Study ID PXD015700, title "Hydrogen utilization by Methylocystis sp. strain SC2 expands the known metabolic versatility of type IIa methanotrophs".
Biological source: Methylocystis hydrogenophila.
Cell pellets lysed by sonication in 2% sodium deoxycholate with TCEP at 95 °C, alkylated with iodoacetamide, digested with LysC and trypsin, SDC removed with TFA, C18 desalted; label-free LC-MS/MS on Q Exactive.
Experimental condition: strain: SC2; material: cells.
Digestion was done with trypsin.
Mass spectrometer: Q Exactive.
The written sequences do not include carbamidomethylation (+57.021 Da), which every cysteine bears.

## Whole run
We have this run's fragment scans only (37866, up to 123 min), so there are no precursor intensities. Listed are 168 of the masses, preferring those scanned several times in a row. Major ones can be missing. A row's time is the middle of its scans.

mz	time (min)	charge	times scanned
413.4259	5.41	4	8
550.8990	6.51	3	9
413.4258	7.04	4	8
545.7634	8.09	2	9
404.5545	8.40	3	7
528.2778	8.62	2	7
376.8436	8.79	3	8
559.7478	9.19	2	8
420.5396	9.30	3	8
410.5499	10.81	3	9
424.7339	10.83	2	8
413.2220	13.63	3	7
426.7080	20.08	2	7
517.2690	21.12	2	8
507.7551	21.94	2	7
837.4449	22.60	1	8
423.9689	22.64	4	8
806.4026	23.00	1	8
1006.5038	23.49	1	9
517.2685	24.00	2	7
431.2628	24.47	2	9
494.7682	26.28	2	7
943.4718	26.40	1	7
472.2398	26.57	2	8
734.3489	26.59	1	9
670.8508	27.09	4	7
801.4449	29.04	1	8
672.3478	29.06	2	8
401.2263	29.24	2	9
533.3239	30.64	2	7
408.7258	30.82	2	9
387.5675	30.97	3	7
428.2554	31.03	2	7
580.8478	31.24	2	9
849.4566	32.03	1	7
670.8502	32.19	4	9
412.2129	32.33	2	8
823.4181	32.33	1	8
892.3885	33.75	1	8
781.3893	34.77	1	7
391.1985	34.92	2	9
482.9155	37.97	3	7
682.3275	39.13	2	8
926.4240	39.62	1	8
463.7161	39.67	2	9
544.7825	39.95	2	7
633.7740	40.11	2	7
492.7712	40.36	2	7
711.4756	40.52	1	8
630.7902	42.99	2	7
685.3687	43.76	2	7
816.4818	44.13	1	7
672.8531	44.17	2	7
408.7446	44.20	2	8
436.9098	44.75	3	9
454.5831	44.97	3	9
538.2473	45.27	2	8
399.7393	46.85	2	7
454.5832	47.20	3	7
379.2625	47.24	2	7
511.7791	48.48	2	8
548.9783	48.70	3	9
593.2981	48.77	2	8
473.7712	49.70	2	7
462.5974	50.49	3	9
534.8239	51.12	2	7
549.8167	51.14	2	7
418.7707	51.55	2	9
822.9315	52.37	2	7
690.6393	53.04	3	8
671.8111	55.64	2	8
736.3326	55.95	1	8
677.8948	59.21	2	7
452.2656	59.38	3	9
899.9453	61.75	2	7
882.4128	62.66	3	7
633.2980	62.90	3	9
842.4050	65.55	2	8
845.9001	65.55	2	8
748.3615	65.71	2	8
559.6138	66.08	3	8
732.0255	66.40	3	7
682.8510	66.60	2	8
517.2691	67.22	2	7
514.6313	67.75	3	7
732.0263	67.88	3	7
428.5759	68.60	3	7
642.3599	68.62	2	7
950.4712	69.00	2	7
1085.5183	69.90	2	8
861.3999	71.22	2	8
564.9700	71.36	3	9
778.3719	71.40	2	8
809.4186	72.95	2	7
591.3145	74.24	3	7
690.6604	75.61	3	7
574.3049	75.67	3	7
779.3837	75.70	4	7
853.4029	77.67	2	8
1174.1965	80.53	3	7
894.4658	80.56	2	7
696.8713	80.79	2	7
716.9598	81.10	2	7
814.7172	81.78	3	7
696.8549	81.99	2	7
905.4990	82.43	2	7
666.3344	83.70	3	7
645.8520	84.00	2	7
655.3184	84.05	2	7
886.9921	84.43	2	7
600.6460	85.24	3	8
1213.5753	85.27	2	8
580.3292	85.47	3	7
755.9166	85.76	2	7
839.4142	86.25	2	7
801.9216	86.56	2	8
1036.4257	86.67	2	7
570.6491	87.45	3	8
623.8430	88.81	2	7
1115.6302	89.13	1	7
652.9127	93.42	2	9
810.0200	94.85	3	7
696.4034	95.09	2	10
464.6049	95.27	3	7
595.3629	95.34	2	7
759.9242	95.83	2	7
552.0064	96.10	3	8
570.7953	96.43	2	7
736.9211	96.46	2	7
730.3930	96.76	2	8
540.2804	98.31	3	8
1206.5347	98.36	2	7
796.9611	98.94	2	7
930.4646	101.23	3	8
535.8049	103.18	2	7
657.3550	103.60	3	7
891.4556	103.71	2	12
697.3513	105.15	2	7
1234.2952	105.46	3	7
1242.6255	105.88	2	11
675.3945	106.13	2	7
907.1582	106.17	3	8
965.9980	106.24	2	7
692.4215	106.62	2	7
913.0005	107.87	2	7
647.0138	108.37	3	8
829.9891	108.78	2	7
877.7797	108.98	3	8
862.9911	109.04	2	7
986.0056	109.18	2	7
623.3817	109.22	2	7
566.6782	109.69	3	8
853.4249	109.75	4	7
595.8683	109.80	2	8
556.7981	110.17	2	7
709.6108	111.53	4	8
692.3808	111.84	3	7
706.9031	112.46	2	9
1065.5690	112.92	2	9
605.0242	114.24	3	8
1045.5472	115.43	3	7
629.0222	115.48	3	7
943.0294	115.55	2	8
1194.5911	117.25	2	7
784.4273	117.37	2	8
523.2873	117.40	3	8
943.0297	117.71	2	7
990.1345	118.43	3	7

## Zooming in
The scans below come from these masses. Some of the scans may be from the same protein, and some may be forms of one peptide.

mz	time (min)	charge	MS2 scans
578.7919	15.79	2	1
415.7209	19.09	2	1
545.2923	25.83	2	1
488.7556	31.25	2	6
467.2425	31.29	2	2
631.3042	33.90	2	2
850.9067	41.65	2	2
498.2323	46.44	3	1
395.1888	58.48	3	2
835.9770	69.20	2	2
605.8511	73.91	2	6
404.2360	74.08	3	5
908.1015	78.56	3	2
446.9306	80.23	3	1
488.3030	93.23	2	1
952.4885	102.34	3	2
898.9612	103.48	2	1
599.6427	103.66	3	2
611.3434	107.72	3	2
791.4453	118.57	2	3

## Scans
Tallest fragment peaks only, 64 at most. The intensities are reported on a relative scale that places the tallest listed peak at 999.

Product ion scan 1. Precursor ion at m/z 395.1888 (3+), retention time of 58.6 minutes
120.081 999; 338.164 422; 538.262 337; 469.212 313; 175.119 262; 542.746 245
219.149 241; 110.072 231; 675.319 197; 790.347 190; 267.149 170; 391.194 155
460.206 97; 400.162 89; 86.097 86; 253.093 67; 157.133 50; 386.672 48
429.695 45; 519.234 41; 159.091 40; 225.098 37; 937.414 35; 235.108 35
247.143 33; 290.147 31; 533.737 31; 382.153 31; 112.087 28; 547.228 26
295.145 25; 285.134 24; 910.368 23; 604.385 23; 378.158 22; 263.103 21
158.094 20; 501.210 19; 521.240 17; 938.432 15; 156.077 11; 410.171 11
Annotation: immonium H (110.072), immonium R-NH3 (112.087), immonium F (120.081), y1-NH3+ (158.094), y1+ (175.119), a2+ (219.149), int(DH-CO) (225.098), int(FD-CO) (235.108), b2+ (247.143), int(DH) (253.093), int(FD) (263.103), int(FF-CO) (267.149), int(HF) (285.134), y2+ (290.147), int(FF) (295.145), y5++ (338.164), y6-H2O++ (386.672), y3+ (391.194), int(FDH) (400.162), int(FFD) (410.171), y7-H2O++ (460.206), y7++ (469.212), int(DHFT) (501.210), y4-NH3+ (521.240), y8-H2O++ (533.737), y4+ (538.262), y8++ (542.746), int(FFDH) (547.228), y5+ (675.319), y6+ (790.347), y7+ (937.414)
Sequence: VFFDHFTDR [very strong]

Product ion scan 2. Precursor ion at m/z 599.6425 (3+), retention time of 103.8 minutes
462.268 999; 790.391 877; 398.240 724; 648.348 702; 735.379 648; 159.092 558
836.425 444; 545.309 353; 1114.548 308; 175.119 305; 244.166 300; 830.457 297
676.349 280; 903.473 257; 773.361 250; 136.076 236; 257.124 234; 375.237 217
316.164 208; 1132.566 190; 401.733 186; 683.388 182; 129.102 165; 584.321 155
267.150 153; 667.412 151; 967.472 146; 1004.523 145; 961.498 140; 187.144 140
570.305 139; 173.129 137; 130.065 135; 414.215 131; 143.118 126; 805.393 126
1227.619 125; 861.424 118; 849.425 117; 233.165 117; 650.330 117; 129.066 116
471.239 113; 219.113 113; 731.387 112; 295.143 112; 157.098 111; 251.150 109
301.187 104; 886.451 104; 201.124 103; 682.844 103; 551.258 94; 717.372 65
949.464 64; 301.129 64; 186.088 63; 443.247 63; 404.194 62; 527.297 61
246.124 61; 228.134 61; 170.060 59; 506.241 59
Annotation: a2+ (129.102), immonium Y (136.076), b2+ (157.098), immonium W (159.092), int(SI-CO) (173.129), y1+ (175.119), int(SI) (201.124), int(HL) (251.150), int(YH) (301.129), y5-NH3++ (316.164), y3+ (375.237), int(LYH) (414.215), y4+ (462.268), int(GLYH) (471.239), int(LYHL) (527.297), b5+ (570.305), y5+ (648.348), y11++ (682.844), b6+ (683.388), y6-H2O+ (717.372), y6+ (735.379), b7+ (830.457), y7+ (836.425), y14++ (849.425), y8-H2O+ (949.464), b8+ (961.498), y8+ (967.472), y10+ (1227.619)
Sequence: VGLYHLFMTSWSSIR [very strong]

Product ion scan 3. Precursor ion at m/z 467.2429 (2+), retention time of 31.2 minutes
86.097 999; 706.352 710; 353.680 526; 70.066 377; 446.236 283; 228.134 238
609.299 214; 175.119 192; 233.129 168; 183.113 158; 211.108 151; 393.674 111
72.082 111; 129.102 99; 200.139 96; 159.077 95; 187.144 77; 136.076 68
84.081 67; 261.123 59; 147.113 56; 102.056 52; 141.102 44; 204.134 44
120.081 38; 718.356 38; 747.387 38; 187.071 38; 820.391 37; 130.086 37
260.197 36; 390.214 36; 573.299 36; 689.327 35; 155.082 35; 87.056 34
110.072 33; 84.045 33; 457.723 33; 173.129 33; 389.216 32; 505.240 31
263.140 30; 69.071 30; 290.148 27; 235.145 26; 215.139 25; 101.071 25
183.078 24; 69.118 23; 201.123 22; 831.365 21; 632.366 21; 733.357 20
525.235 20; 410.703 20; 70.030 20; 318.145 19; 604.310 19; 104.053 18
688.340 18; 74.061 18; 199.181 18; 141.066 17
Annotation: immonium P (70.066), immonium V (72.082), immonium L/I (86.097), immonium N (87.056), immonium Y (136.076), y1+ (175.119), a2+ (200.139), b2-NH3+ (211.108), b2+ (228.134), int(PY-CO) (233.129), int(PY) (261.123), y2+ (290.148), int(PYG) (318.145), y6++ (353.680), y3+ (389.216), y7++ (410.703), y4+ (446.236), y5+ (609.299), y6-H2O+ (688.340), y6-NH3+ (689.327), y6+ (706.352), y7+ (820.391)
Sequence: INPYGVDR [very strong]

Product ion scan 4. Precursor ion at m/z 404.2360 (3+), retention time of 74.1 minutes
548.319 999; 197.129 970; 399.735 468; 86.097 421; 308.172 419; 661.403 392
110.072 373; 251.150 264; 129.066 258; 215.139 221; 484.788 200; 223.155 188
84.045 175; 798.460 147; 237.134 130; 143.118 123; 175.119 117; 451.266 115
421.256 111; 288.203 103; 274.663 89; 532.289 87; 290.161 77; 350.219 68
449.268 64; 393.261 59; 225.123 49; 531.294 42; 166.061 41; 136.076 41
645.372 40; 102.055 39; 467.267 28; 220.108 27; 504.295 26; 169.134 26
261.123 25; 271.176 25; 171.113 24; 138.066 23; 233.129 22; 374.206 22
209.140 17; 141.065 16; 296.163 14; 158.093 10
Annotation: immonium E-H2O (84.045), immonium L/I (86.097), a1+ (102.055), immonium H (110.072), immonium Y (136.076), int(AV-CO) (143.118), y1-NH3+ (158.093), int(AV) (171.113), y1+ (175.119), int(VH-CO) (209.140), a2+ (215.139), int(HL-CO) (223.155), b2-H2O+ (225.123), int(PY-CO) (233.129), int(VH) (237.134), int(HL) (251.150), int(PY) (261.123), y2-NH3+ (271.176), y4++ (274.663), y2+ (288.203), b3-H2O+ (296.163), int(AVH) (308.172), int(VHL) (350.219), int(LPY) (374.206), y6++ (399.735), int(IAVH) (421.256), y7++ (449.268), y3+ (451.266), y8++ (484.788), y4-NH3+ (531.294), b5-H2O+ (532.289), y4+ (548.319), b6-H2O+ (645.372), y5+ (661.403), y6+ (798.460)
Sequence: EIAVHLPYLR [very strong]

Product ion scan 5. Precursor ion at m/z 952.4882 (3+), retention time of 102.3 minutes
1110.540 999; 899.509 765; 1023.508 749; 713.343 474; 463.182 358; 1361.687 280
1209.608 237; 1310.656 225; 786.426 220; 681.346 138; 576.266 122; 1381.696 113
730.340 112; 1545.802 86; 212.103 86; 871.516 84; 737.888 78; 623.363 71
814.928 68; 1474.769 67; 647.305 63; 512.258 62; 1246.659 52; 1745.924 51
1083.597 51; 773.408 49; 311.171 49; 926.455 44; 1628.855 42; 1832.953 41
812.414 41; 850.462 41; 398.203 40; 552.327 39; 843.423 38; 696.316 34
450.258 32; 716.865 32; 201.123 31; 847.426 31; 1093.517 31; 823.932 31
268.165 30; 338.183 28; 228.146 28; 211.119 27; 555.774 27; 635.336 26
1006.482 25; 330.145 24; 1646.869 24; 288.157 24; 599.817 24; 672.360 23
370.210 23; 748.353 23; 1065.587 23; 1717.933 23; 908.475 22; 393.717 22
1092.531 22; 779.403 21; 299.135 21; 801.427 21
Annotation: int(TV) (201.123), b2-NH3+ (211.119), int(PN) (212.103), b2+ (228.146), int(TVS) (288.157), int(SPN) (299.135), int(PNV) (311.171), y2+ (338.183), b7++ (393.717), int(VSPN) (398.203), b8++ (450.258), int(PSYD) (463.182), y8++ (512.258), b5+ (552.327), y9++ (555.774), int(PSYDL) (576.266), b6+ (623.363), int(PSYDLA) (647.305), b12++ (681.346), y5-NH3+ (696.316), y5+ (713.343), b13++ (737.888), b14++ (773.408), b7+ (786.426), y6+ (812.414), b15-H2O++ (814.928), b15++ (823.932), a8+ (871.516), b8+ (899.509), b17-NH3++ (908.475), y7+ (926.455), y8-NH3+ (1006.482), y8+ (1023.508), b10-H2O+ (1065.587), b10+ (1083.597), y9-H2O+ (1092.531), y9-NH3+ (1093.517), y9+ (1110.540), y10+ (1209.608), b11+ (1246.659), y11+ (1310.656), b12+ (1361.687), y12+ (1381.696), b13+ (1474.769), b14+ (1545.802), b15-H2O+ (1628.855), a16+ (1717.933), b16+ (1745.924), b17+ (1832.953)
Sequence: ARPNIAYLPSYDLATVSPNVPMFYR [very strong]

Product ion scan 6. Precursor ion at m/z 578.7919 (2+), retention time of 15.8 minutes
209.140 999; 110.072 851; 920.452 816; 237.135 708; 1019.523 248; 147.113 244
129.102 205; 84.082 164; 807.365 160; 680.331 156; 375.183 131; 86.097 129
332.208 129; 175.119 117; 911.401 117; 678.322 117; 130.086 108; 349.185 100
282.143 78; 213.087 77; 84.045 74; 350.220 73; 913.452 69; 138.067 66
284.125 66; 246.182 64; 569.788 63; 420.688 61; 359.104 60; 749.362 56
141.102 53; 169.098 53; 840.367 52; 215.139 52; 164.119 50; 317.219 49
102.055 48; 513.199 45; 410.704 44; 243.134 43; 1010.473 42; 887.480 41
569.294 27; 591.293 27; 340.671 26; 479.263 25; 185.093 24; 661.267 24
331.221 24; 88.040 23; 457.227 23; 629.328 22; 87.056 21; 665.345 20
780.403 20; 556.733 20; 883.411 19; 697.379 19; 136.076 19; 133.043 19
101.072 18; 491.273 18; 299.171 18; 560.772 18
Annotation: immonium E-H2O (84.045), immonium K-NH3 (84.082), immonium L/I (86.097), immonium N (87.056), immonium E (102.055), immonium H (110.072), y1-H2O+ (129.102), y1-NH3+ (130.086), immonium C(cam) (133.043), y1+ (147.113), a2+ (209.140), int(IE-CO) (215.139), b2+ (237.135), int(IE) (243.134), y2+ (246.182), y3+ (317.219), b3-H2O+ (332.208), b6++ (340.671), b3+ (350.220), b7++ (420.688), b4+ (479.263), precursor-H2O++ (569.788), y5+ (591.293), y6+ (678.322), b6+ (680.331), y7+ (807.365), b7+ (840.367), a8+ (883.411), b8+ (911.401), y8+ (920.452), b9+ (1010.473), y9+ (1019.523)
Sequence: HVIESNCAVK [very strong]

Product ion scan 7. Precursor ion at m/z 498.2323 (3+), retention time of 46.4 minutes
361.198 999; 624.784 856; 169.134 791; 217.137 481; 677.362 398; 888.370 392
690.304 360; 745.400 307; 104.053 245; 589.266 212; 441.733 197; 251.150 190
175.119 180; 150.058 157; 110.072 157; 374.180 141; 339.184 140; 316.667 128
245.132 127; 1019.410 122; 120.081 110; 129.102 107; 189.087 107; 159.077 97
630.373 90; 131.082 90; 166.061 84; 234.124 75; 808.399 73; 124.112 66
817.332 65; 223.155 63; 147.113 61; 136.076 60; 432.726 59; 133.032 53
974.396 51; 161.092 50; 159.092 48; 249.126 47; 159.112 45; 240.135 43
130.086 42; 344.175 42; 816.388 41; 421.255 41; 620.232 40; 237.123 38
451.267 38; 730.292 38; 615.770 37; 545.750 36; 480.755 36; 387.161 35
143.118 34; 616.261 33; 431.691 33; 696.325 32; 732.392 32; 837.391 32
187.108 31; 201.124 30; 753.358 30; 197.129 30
Annotation: immonium M (104.053), int(AS-CO) (131.082), int(AS) (159.077), immonium W (159.092), int(SV-CO) (159.112), y1+ (175.119), int(SV) (187.108), a2+ (217.137), b2+ (245.132), y4++ (316.667), y2-NH3+ (344.175), y2+ (361.198), y5++ (374.180), int(DDR) (387.161), y6++ (431.691), y8++ (545.750), y9++ (589.266), y10++ (624.784), y11++ (690.304), y7-NH3+ (974.396)
Sequence: LMASVEDDRDWR [very strong]

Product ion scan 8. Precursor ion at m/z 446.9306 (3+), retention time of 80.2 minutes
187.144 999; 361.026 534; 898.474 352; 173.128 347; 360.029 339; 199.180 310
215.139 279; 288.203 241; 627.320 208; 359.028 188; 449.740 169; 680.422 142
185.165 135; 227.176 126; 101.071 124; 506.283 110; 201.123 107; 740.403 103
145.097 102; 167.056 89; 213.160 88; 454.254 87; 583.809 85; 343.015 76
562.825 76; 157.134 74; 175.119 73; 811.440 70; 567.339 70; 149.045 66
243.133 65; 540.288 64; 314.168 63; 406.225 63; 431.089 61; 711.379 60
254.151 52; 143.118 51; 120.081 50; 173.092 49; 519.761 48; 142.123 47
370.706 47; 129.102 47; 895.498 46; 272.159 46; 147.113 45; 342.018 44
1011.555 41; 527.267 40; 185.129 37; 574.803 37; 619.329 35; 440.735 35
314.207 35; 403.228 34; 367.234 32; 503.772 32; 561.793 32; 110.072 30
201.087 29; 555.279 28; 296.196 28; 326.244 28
Annotation: immonium H (110.072), int(AL-CO) (157.134), int(LS-CO) (173.128), y1+ (175.119), int(AL) (185.129), a2+ (187.144), int(IL-CO) (199.180), int(LS) (201.123), b2+ (215.139), int(IL) (227.176), int(LSA-H2O) (254.151), int(LSA) (272.159), y2+ (288.203), int(LLS-H2O) (296.196), y5++ (314.168), int(LLS) (314.207), y6++ (370.706), y3+ (403.228), y7++ (406.225), y8-H2O++ (440.735), y8++ (449.740), y9++ (506.283), y4+ (540.288), y10++ (562.825), y5+ (627.320), y6+ (740.403), y7+ (811.440), y8+ (898.474), y9+ (1011.555)
Sequence: TILLSALSHDLR [very strong]

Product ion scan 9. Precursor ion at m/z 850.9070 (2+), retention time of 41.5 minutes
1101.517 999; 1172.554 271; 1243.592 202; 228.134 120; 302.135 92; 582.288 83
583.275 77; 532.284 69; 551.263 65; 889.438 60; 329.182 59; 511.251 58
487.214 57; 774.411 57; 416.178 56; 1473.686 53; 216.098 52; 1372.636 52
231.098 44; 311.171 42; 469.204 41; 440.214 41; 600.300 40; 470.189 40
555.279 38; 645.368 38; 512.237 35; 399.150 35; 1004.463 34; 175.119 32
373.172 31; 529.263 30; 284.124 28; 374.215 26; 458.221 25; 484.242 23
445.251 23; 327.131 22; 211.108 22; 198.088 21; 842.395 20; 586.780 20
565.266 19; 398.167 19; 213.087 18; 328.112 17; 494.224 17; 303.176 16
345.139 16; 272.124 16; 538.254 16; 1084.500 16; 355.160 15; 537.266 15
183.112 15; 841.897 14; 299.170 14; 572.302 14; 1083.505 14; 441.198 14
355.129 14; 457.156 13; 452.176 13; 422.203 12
Annotation: y1+ (175.119), int(NT-H2O) (198.088), b2-NH3+ (211.108), int(PD) (213.087), int(NT) (216.098), b2+ (228.134), int(TE) (231.098), int(EAA) (272.124), int(APD) (284.124), int(TEA) (302.135), y2+ (303.176), b3-H2O+ (311.171), int(NTE-H2O) (327.131), int(PDD) (328.112), b3+ (329.182), int(NTE) (345.139), int(AAPD) (355.160), int(TEAA) (373.172), y3+ (374.215), int(APDD) (399.150), int(NTEA) (416.178), b4-H2O+ (440.214), b4-NH3+ (441.198), y4+ (445.251), int(PDDE) (457.156), b4+ (458.221), y9-NH3++ (494.224), b5-H2O+ (511.251), b5-NH3+ (512.237), b5+ (529.263), y5+ (532.284), y10++ (551.263), a6+ (572.302), b6-H2O+ (582.288), b6-NH3+ (583.275), y11++ (586.780), b6+ (600.300), y6+ (645.368), y7+ (774.411), precursor-H2O++ (841.897), precursor-NH3++ (842.395), y8+ (889.438), y9+ (1004.463), y10-H2O+ (1083.505), y10-NH3+ (1084.500), y10+ (1101.517), y11+ (1172.554), y12+ (1243.592), y13+ (1372.636), y14+ (1473.686)
Sequence: LNTEAAPDDEISAAQR [very strong]

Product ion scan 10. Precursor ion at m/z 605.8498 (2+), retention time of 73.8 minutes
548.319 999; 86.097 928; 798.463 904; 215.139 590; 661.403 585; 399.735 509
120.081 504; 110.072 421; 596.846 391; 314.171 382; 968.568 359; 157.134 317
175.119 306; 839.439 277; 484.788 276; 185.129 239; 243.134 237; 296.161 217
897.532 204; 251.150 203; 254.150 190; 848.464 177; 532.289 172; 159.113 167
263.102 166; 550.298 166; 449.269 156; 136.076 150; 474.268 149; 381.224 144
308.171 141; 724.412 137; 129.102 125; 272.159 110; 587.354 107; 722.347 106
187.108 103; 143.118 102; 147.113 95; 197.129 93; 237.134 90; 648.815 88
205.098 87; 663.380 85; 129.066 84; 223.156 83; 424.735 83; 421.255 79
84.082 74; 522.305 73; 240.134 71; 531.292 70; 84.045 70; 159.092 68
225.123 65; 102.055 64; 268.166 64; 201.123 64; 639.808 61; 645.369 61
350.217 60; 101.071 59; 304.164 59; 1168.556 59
The same neutral mass as scan 4, at another charge and at about the same time. Recurring here: that scan's y1+, y4+, y5+, y6+, y6++, y7++ and y8++.
Annotation: immonium E-H2O (84.045), immonium L/I (86.097), a1+ (102.055), immonium H (110.072), immonium Y (136.076), int(IA-CO) (157.134), y1+ (175.119), int(IA) (185.129), a2+ (215.139), int(HL-CO) (223.156), b2-H2O+ (225.123), int(VH) (237.134), b2+ (243.134), int(HL) (251.150), b3-H2O+ (296.161), int(AVH) (308.171), b3+ (314.171), int(VHL) (350.217), y6++ (399.735), int(IAVH) (421.255), y7++ (449.269), y8++ (484.788), a5+ (522.305), y4-NH3+ (531.292), b5-H2O+ (532.289), y4+ (548.319), b5+ (550.298), precursor-H2O++ (596.846), b6-H2O+ (645.369), y5+ (661.403), b6+ (663.380), y6+ (798.463), y7+ (897.532), y8+ (968.568)
Sequence: EIAVHLPYLR [very strong]

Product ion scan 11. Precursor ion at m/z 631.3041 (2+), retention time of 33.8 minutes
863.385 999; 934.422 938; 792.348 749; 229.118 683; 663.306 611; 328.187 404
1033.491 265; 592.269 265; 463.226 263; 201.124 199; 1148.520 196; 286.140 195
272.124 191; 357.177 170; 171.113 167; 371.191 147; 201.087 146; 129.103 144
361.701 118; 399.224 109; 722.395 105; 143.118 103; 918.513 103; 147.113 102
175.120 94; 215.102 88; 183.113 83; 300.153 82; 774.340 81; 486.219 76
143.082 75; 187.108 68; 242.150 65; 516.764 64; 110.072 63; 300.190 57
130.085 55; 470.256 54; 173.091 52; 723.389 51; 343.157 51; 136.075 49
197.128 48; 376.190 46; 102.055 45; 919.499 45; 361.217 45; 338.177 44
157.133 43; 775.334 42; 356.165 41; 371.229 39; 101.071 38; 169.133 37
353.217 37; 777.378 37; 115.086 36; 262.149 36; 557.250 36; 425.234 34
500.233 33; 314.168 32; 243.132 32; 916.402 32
Annotation: immonium E (102.055), int(AA-CO) (115.086), int(AA) (143.082), int(VA-CO) (143.118), int(VA) (171.113), int(AE-CO) (173.091), y1+ (175.120), int(DV-CO) (187.108), int(AE) (201.087), a2+ (201.124), int(DV) (215.102), b2+ (229.118), int(VAA) (242.150), y2+ (262.149), int(AAE) (272.124), int(DVA) (286.140), a3+ (300.190), b3+ (328.187), int(DVAA) (357.177), int(VAAE) (371.191), a4+ (371.229), y3+ (376.190), b4+ (399.224), y4+ (463.226), b5+ (470.256), y5+ (592.269), y6+ (663.306), y7-H2O+ (774.340), y7+ (792.348), y8+ (863.385), y9+ (934.422), y10+ (1033.491), y11+ (1148.520)
Sequence: IDVAAEAESNSR [very strong]

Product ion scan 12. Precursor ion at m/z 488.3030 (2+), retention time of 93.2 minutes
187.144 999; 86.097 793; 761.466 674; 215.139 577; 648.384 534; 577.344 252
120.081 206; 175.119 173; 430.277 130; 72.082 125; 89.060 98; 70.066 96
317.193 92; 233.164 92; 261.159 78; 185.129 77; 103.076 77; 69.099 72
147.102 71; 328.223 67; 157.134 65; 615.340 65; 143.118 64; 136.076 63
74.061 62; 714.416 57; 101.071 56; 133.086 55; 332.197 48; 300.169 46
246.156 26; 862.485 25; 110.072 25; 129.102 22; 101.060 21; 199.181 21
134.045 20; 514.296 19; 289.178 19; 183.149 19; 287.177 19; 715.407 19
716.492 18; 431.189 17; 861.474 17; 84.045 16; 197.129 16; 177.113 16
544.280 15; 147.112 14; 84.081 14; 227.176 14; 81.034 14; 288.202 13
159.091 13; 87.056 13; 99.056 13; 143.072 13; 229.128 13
Annotation: a1+ (74.061), immonium L/I (86.097), immonium F (120.081), int(LA-CO) (157.134), y1+ (175.119), int(LA) (185.129), a2+ (187.144), b2-H2O+ (197.129), int(LL-CO) (199.181), b2+ (215.139), int(LL) (227.176), y2-NH3+ (229.128), int(FL-CO) (233.164), y2+ (246.156), int(FL) (261.159), y5++ (289.178), y3-NH3+ (300.169), y3+ (317.193), b3+ (328.223), int(LAF) (332.197), y4+ (430.277), y5+ (577.344), y6+ (648.384), y7+ (761.466)
Sequence: TLLAFLAAR [very strong]

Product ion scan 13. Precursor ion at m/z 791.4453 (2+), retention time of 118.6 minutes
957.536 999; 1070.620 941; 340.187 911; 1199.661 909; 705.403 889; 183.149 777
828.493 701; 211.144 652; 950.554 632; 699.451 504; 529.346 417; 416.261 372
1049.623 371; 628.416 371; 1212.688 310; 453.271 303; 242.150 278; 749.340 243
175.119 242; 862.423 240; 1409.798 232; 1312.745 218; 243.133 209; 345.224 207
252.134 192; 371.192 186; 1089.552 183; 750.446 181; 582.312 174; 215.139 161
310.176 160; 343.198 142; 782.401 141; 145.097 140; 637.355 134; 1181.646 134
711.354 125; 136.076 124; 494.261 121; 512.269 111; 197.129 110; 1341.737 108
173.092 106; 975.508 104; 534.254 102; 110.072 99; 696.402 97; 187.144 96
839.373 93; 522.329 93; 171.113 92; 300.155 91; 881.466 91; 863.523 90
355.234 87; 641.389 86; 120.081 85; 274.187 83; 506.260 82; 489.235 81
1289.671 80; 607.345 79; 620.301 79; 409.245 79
Annotation: no assignments
Sequence: none found

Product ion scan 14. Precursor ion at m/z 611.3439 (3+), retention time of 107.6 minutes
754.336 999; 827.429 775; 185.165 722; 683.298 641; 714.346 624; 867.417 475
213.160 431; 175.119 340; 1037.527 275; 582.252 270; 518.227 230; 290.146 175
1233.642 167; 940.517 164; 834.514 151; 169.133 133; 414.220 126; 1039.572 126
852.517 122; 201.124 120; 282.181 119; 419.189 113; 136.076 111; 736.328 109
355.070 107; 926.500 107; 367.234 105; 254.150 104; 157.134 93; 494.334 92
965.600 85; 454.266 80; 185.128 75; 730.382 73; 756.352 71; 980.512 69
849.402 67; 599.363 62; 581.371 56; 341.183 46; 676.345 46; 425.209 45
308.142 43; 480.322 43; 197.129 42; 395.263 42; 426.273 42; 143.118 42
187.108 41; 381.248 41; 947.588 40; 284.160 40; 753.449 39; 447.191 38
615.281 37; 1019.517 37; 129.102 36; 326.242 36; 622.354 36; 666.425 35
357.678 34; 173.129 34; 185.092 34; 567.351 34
Annotation: immonium Y (136.076), int(IA-CO) (157.134), int(PV-CO) (169.133), int(LS-CO) (173.129), y1+ (175.119), int(SP) (185.092), int(IA) (185.128), a2+ (185.165), int(SV) (187.108), int(PV) (197.129), int(LS) (201.124), b2+ (213.160), int(PVG) (254.150), int(VSP) (284.160), y2+ (290.146), b3+ (326.242), int(SPVG) (341.183), int(PVGI) (367.234), b4-H2O+ (395.263), y3+ (419.189), y7-H2O++ (425.209), b5-H2O+ (494.334), b6-H2O+ (581.371), y4+ (582.252), y5+ (683.298), y6-H2O+ (736.328), y6+ (754.336), b9-H2O+ (834.514), y7-H2O+ (849.402), b9+ (852.517), y7+ (867.417), b10-H2O+ (947.588), b10+ (965.600), y8+ (980.512), y9-H2O+ (1019.517), y9+ (1037.527), y11+ (1233.642)
Sequence: IVLSVSPVGIIATYEDR [very strong]

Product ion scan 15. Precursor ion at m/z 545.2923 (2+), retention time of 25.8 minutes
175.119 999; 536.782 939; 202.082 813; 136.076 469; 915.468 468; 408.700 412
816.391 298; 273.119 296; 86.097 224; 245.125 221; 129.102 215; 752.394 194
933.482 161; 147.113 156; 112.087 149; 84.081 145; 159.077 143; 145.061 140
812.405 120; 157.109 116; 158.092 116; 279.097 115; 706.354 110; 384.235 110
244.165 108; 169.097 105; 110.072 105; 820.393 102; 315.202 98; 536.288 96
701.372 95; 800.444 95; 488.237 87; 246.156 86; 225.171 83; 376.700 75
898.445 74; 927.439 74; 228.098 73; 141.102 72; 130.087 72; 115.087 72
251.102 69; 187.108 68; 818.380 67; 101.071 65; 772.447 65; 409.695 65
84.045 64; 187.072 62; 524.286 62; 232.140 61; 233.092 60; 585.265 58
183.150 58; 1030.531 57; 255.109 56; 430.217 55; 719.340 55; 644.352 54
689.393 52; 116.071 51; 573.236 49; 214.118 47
Against scan 3, the neutral mass is about 156.10 Da heavier. Shared peaks include that scan's y1+, y6+ and y7+. Shifted by that mass: that scan's b2+ to 384.235 (b3+ here).
Annotation: immonium L/I (86.097), immonium R-NH3 (112.087), immonium Y (136.076), y1-H2O+ (157.109), y1-NH3+ (158.092), y1+ (175.119), b4-H2O++ (232.140), y2-NH3+ (273.119), b3+ (384.235), precursor-H2O++ (536.288), precursor-NH3++ (536.782), b5+ (644.352), b6+ (701.372), y6+ (706.354), a7+ (772.447), b7+ (800.444), y7+ (820.393), b8-NH3+ (898.445), b8+ (915.468), y8+ (933.482)
Sequence: RINPYGVDR [very strong]

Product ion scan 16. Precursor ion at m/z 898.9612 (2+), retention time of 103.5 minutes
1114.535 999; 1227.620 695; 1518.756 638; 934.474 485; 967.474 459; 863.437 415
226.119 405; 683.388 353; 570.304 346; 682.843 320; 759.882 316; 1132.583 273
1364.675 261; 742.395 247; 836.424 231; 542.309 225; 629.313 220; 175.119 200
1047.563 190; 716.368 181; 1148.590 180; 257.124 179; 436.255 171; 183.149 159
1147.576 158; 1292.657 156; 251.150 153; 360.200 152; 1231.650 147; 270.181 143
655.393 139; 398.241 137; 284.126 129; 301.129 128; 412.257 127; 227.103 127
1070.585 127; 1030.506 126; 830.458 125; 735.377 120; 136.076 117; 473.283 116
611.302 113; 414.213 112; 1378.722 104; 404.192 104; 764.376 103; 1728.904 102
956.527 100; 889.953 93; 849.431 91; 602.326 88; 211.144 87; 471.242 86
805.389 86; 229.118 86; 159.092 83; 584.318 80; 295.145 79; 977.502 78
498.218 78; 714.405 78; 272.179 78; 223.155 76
Same neutral mass as scan 2, in a different charge state and at about the same time. The peaks in common include scan 2's b7+, y1+, y6+, y7+, y8+, y10+, y11++ and y14++.
Annotation: immonium Y (136.076), immonium W (159.092), y1+ (175.119), b3+ (270.181), int(LYH) (414.213), a5+ (542.309), b5+ (570.304), a6+ (655.393), y11++ (682.843), b6+ (683.388), y6+ (735.377), y12++ (764.376), b7+ (830.458), y7+ (836.424), y14++ (849.431), precursor-H2O++ (889.953), y8+ (967.474), y9+ (1114.535), y10+ (1227.620), y11+ (1364.675)
Sequence: VGLYHLFMTSWSSIR [very strong]

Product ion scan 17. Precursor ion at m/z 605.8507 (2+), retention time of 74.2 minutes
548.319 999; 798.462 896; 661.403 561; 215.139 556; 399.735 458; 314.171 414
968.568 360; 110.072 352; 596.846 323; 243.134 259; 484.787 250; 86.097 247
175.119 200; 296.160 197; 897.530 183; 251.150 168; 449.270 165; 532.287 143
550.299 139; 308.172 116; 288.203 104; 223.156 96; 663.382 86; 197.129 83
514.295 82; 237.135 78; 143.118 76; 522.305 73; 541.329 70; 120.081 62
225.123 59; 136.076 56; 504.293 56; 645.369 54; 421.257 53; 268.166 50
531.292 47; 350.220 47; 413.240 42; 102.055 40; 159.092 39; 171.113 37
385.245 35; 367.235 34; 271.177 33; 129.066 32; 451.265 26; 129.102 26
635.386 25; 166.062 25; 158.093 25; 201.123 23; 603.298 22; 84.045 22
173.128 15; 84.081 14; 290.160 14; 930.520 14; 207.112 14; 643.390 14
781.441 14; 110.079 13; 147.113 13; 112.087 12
The same neutral mass as scan 4, in a different charge state and at about the same time. Shared peaks include scan 4's y2+, y3+, y4+, y5+, y6+, y6++, y7++ and y8++.
Annotation: immonium E-H2O (84.045), immonium L/I (86.097), a1+ (102.055), immonium H (110.072), immonium R-NH3 (112.087), immonium Y (136.076), int(AV-CO) (143.118), y1-NH3+ (158.093), int(AV) (171.113), y1+ (175.119), a2+ (215.139), int(HL-CO) (223.156), b2-H2O+ (225.123), int(VH) (237.135), b2+ (243.134), int(HL) (251.150), y2-NH3+ (271.177), y2+ (288.203), b3-H2O+ (296.160), int(AVH) (308.172), b3+ (314.171), int(VHL) (350.220), a4+ (385.245), y6++ (399.735), b4+ (413.240), int(IAVH) (421.257), y7++ (449.270), y3+ (451.265), y8++ (484.787), a5+ (522.305), y4-NH3+ (531.292), b5-H2O+ (532.287), y9++ (541.329), y4+ (548.319), b5+ (550.299), precursor-H2O++ (596.846), a6+ (635.386), b6-H2O+ (645.369), y5+ (661.403), b6+ (663.382), y6-NH3+ (781.441), y6+ (798.462), y7+ (897.530), y8+ (968.568)
Sequence: EIAVHLPYLR [very strong]

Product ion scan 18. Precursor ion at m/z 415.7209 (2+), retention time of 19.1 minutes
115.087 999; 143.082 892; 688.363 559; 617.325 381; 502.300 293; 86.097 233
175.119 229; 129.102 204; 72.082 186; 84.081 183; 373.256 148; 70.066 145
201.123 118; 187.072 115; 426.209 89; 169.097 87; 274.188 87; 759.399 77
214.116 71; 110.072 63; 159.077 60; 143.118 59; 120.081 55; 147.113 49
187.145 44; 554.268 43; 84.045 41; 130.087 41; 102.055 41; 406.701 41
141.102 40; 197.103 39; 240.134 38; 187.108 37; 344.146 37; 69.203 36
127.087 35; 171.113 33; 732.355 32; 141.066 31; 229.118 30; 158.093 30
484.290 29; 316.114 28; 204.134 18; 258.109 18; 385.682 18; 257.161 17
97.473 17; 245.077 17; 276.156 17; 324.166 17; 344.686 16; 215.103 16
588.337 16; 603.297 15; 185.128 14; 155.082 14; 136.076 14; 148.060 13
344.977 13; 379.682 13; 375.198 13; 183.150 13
Annotation: immonium V (72.082), immonium E-H2O (84.045), immonium E (102.055), a2+ (115.087), b2+ (143.082), y1-NH3+ (158.093), int(AD-CO) (159.077), y1+ (175.119), int(AD) (187.072), int(EV-CO) (201.123), b3+ (214.116), int(EV) (229.118), int(DE) (245.077), y2-NH3+ (257.161), int(AAD) (258.109), y2+ (274.188), int(ADE) (316.114), int(DEV) (344.146), y6++ (344.686), y3+ (373.256), y4-H2O+ (484.290), y4+ (502.300), y5+ (617.325), y6+ (688.363), y7+ (759.399)
Sequence: AAADEVVR [very strong]

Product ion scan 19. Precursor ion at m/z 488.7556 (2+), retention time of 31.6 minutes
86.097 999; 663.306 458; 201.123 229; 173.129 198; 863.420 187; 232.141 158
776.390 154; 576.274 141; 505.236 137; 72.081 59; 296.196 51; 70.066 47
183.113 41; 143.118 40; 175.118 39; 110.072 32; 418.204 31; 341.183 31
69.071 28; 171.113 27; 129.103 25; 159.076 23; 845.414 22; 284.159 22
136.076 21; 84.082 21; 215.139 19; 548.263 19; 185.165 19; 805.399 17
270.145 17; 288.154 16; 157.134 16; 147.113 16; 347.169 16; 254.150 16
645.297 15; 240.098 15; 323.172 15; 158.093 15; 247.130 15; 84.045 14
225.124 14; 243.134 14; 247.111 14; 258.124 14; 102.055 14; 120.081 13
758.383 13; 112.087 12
Annotation: no assignments
Sequence: none found

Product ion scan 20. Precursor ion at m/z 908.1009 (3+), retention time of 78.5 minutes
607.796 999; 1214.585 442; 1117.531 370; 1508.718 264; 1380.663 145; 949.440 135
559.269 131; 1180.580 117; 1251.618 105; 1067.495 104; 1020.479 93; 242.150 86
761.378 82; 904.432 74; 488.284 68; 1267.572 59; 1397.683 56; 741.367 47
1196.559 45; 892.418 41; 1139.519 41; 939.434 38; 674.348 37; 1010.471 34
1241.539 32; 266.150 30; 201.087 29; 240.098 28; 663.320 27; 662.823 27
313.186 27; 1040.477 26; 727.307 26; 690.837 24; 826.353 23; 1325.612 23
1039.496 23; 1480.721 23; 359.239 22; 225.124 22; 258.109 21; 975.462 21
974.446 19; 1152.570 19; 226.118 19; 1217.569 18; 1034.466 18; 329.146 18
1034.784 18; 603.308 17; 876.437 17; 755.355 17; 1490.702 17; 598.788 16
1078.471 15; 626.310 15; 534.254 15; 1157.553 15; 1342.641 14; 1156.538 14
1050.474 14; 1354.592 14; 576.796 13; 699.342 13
Annotation: int(AE) (201.087), b2-NH3+ (225.124), int(QP) (226.118), int(EQ-H2O) (240.098), b2+ (242.150), int(EQ) (258.109), int(PPA) (266.150), b3+ (313.186), int(AEQ) (329.146), y3+ (359.239), y4+ (488.284), b9++ (534.254), y11++ (559.269), y12-H2O++ (598.788), y5+ (603.308), y12++ (607.796), b11++ (626.310), y13-H2O++ (662.823), y13-H2O++ isotope (663.320), y6+ (674.348), b12++ (690.837), b7+ (741.367), y7+ (761.378), a8+ (876.437), y8+ (892.418), b8+ (904.432), y9+ (949.440), y10+ (1020.479), a9+ (1039.496), b9-NH3+ (1050.474), b9+ (1067.495), y11+ (1117.531), b10+ (1180.580), y12+ (1214.585), b11+ (1251.618), y13-NH3+ (1325.612), y13+ (1342.641), b12+ (1380.663), a13+ (1480.721), b13-H2O+ (1490.702), b13+ (1508.718)
Sequence: LQASGFHYYLAEQPPAGMSADEALR [very strong]

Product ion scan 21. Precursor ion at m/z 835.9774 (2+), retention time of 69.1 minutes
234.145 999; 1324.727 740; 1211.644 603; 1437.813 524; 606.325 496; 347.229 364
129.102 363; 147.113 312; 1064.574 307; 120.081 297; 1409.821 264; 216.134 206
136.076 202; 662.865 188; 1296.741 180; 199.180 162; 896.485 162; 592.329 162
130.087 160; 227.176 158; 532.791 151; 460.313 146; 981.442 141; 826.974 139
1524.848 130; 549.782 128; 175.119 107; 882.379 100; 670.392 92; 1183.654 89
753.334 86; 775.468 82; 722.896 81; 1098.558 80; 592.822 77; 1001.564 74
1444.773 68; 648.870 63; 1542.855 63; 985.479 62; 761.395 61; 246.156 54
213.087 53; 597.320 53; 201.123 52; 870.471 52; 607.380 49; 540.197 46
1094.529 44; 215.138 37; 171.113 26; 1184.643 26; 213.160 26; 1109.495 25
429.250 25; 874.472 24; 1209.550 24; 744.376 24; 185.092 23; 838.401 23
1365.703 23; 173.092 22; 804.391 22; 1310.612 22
Annotation: immonium F (120.081), y1-H2O+ (129.102), y1-NH3+ (130.087), y1+ (147.113), a2+ (199.180), int(IS) (201.123), int(LT) (215.138), y2-H2O+ (216.134), b2+ (227.176), y2+ (234.145), y3+ (347.229), int(PAFL) (429.250), y4+ (460.313), b10++ (532.791), b11-H2O++ (597.320), b11++ (606.325), y5+ (607.380), b12++ (662.865), b6+ (670.392), y13++ (722.896), y7+ (775.468), precursor-H2O++ (826.974), b8+ (896.485), y9+ (1001.564), b10+ (1064.574), a11+ (1183.654), b11+ (1211.644), b12+ (1324.727), a13+ (1409.821), b13+ (1437.813), y13+ (1444.773), b14+ (1524.848)
Sequence: LLTGERPEPAFLISK [very strong]

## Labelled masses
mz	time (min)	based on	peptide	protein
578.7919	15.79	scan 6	HVIESNCAVK	GSCFA domain-containing protein (A0ABX6EFW1)
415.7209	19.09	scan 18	AAADEVVR	GSCFA domain-containing protein (A0ABX6EFW1)
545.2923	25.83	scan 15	RINPYGVDR	GSCFA domain-containing protein (A0ABX6EFW1)
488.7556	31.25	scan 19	unassigned	-
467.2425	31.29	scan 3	INPYGVDR	GSCFA domain-containing protein (A0ABX6EFW1)
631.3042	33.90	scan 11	IDVAAEAESNSR	GSCFA domain-containing protein (A0ABX6EFW1)
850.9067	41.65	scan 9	LNTEAAPDDEISAAQR	Response regulator (A0ABX6EKU5)
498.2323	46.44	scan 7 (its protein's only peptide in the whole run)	LMASVEDDRDWR	Uncharacterized protein (A0A3G8M8G6) (rests on one peptide)
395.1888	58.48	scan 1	VFFDHFTDR	GSCFA domain-containing protein (A0ABX6EFW1)
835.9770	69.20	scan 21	LLTGERPEPAFLISK	Response regulator (A0ABX6EKU5)
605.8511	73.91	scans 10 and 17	EIAVHLPYLR	Response regulator (A0ABX6EKU5)
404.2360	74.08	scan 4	EIAVHLPYLR	Response regulator (A0ABX6EKU5)
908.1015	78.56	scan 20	LQASGFHYYLAEQPPAGMSADEALR	GSCFA domain-containing protein (A0ABX6EFW1)
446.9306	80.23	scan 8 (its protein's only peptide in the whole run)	TILLSALSHDLR	a variant or close relative of histidine kinase (A0A9W6GZ05) (rests on one peptide)
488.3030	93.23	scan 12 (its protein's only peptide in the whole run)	TLLAFLAAR	rlmJ (rests on one peptide)
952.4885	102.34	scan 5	ARPNIAYLPSYDLATVSPNVPMFYR	GSCFA domain-containing protein (A0ABX6EFW1)
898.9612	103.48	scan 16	VGLYHLFMTSWSSIR	Response regulator (A0ABX6EKU5)
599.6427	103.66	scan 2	VGLYHLFMTSWSSIR	Response regulator (A0ABX6EKU5)
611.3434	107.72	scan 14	IVLSVSPVGIIATYEDR	GSCFA domain-containing protein (A0ABX6EFW1)
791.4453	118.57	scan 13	unassigned	-

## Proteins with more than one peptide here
- Scans 1, 3, 5, 6, 11, 14, 15, 18 and 20: 9 peptides of GSCFA domain-containing protein (F7D13_04250, A0ABX6EFW1, Methylocystis rosea). These scans cover residues 58-82, 232-258, 263-295, 300-308, 312-320 and 332-343 of its 354 residues.
- Scans 2, 4, 9, 10, 16, 17 and 21: 4 peptides of Response regulator (F7D13_08380, A0ABX6EKU5, Methylocystis rosea). These scans cover residues 6-15, 54-84 and 223-237 of its 262 residues.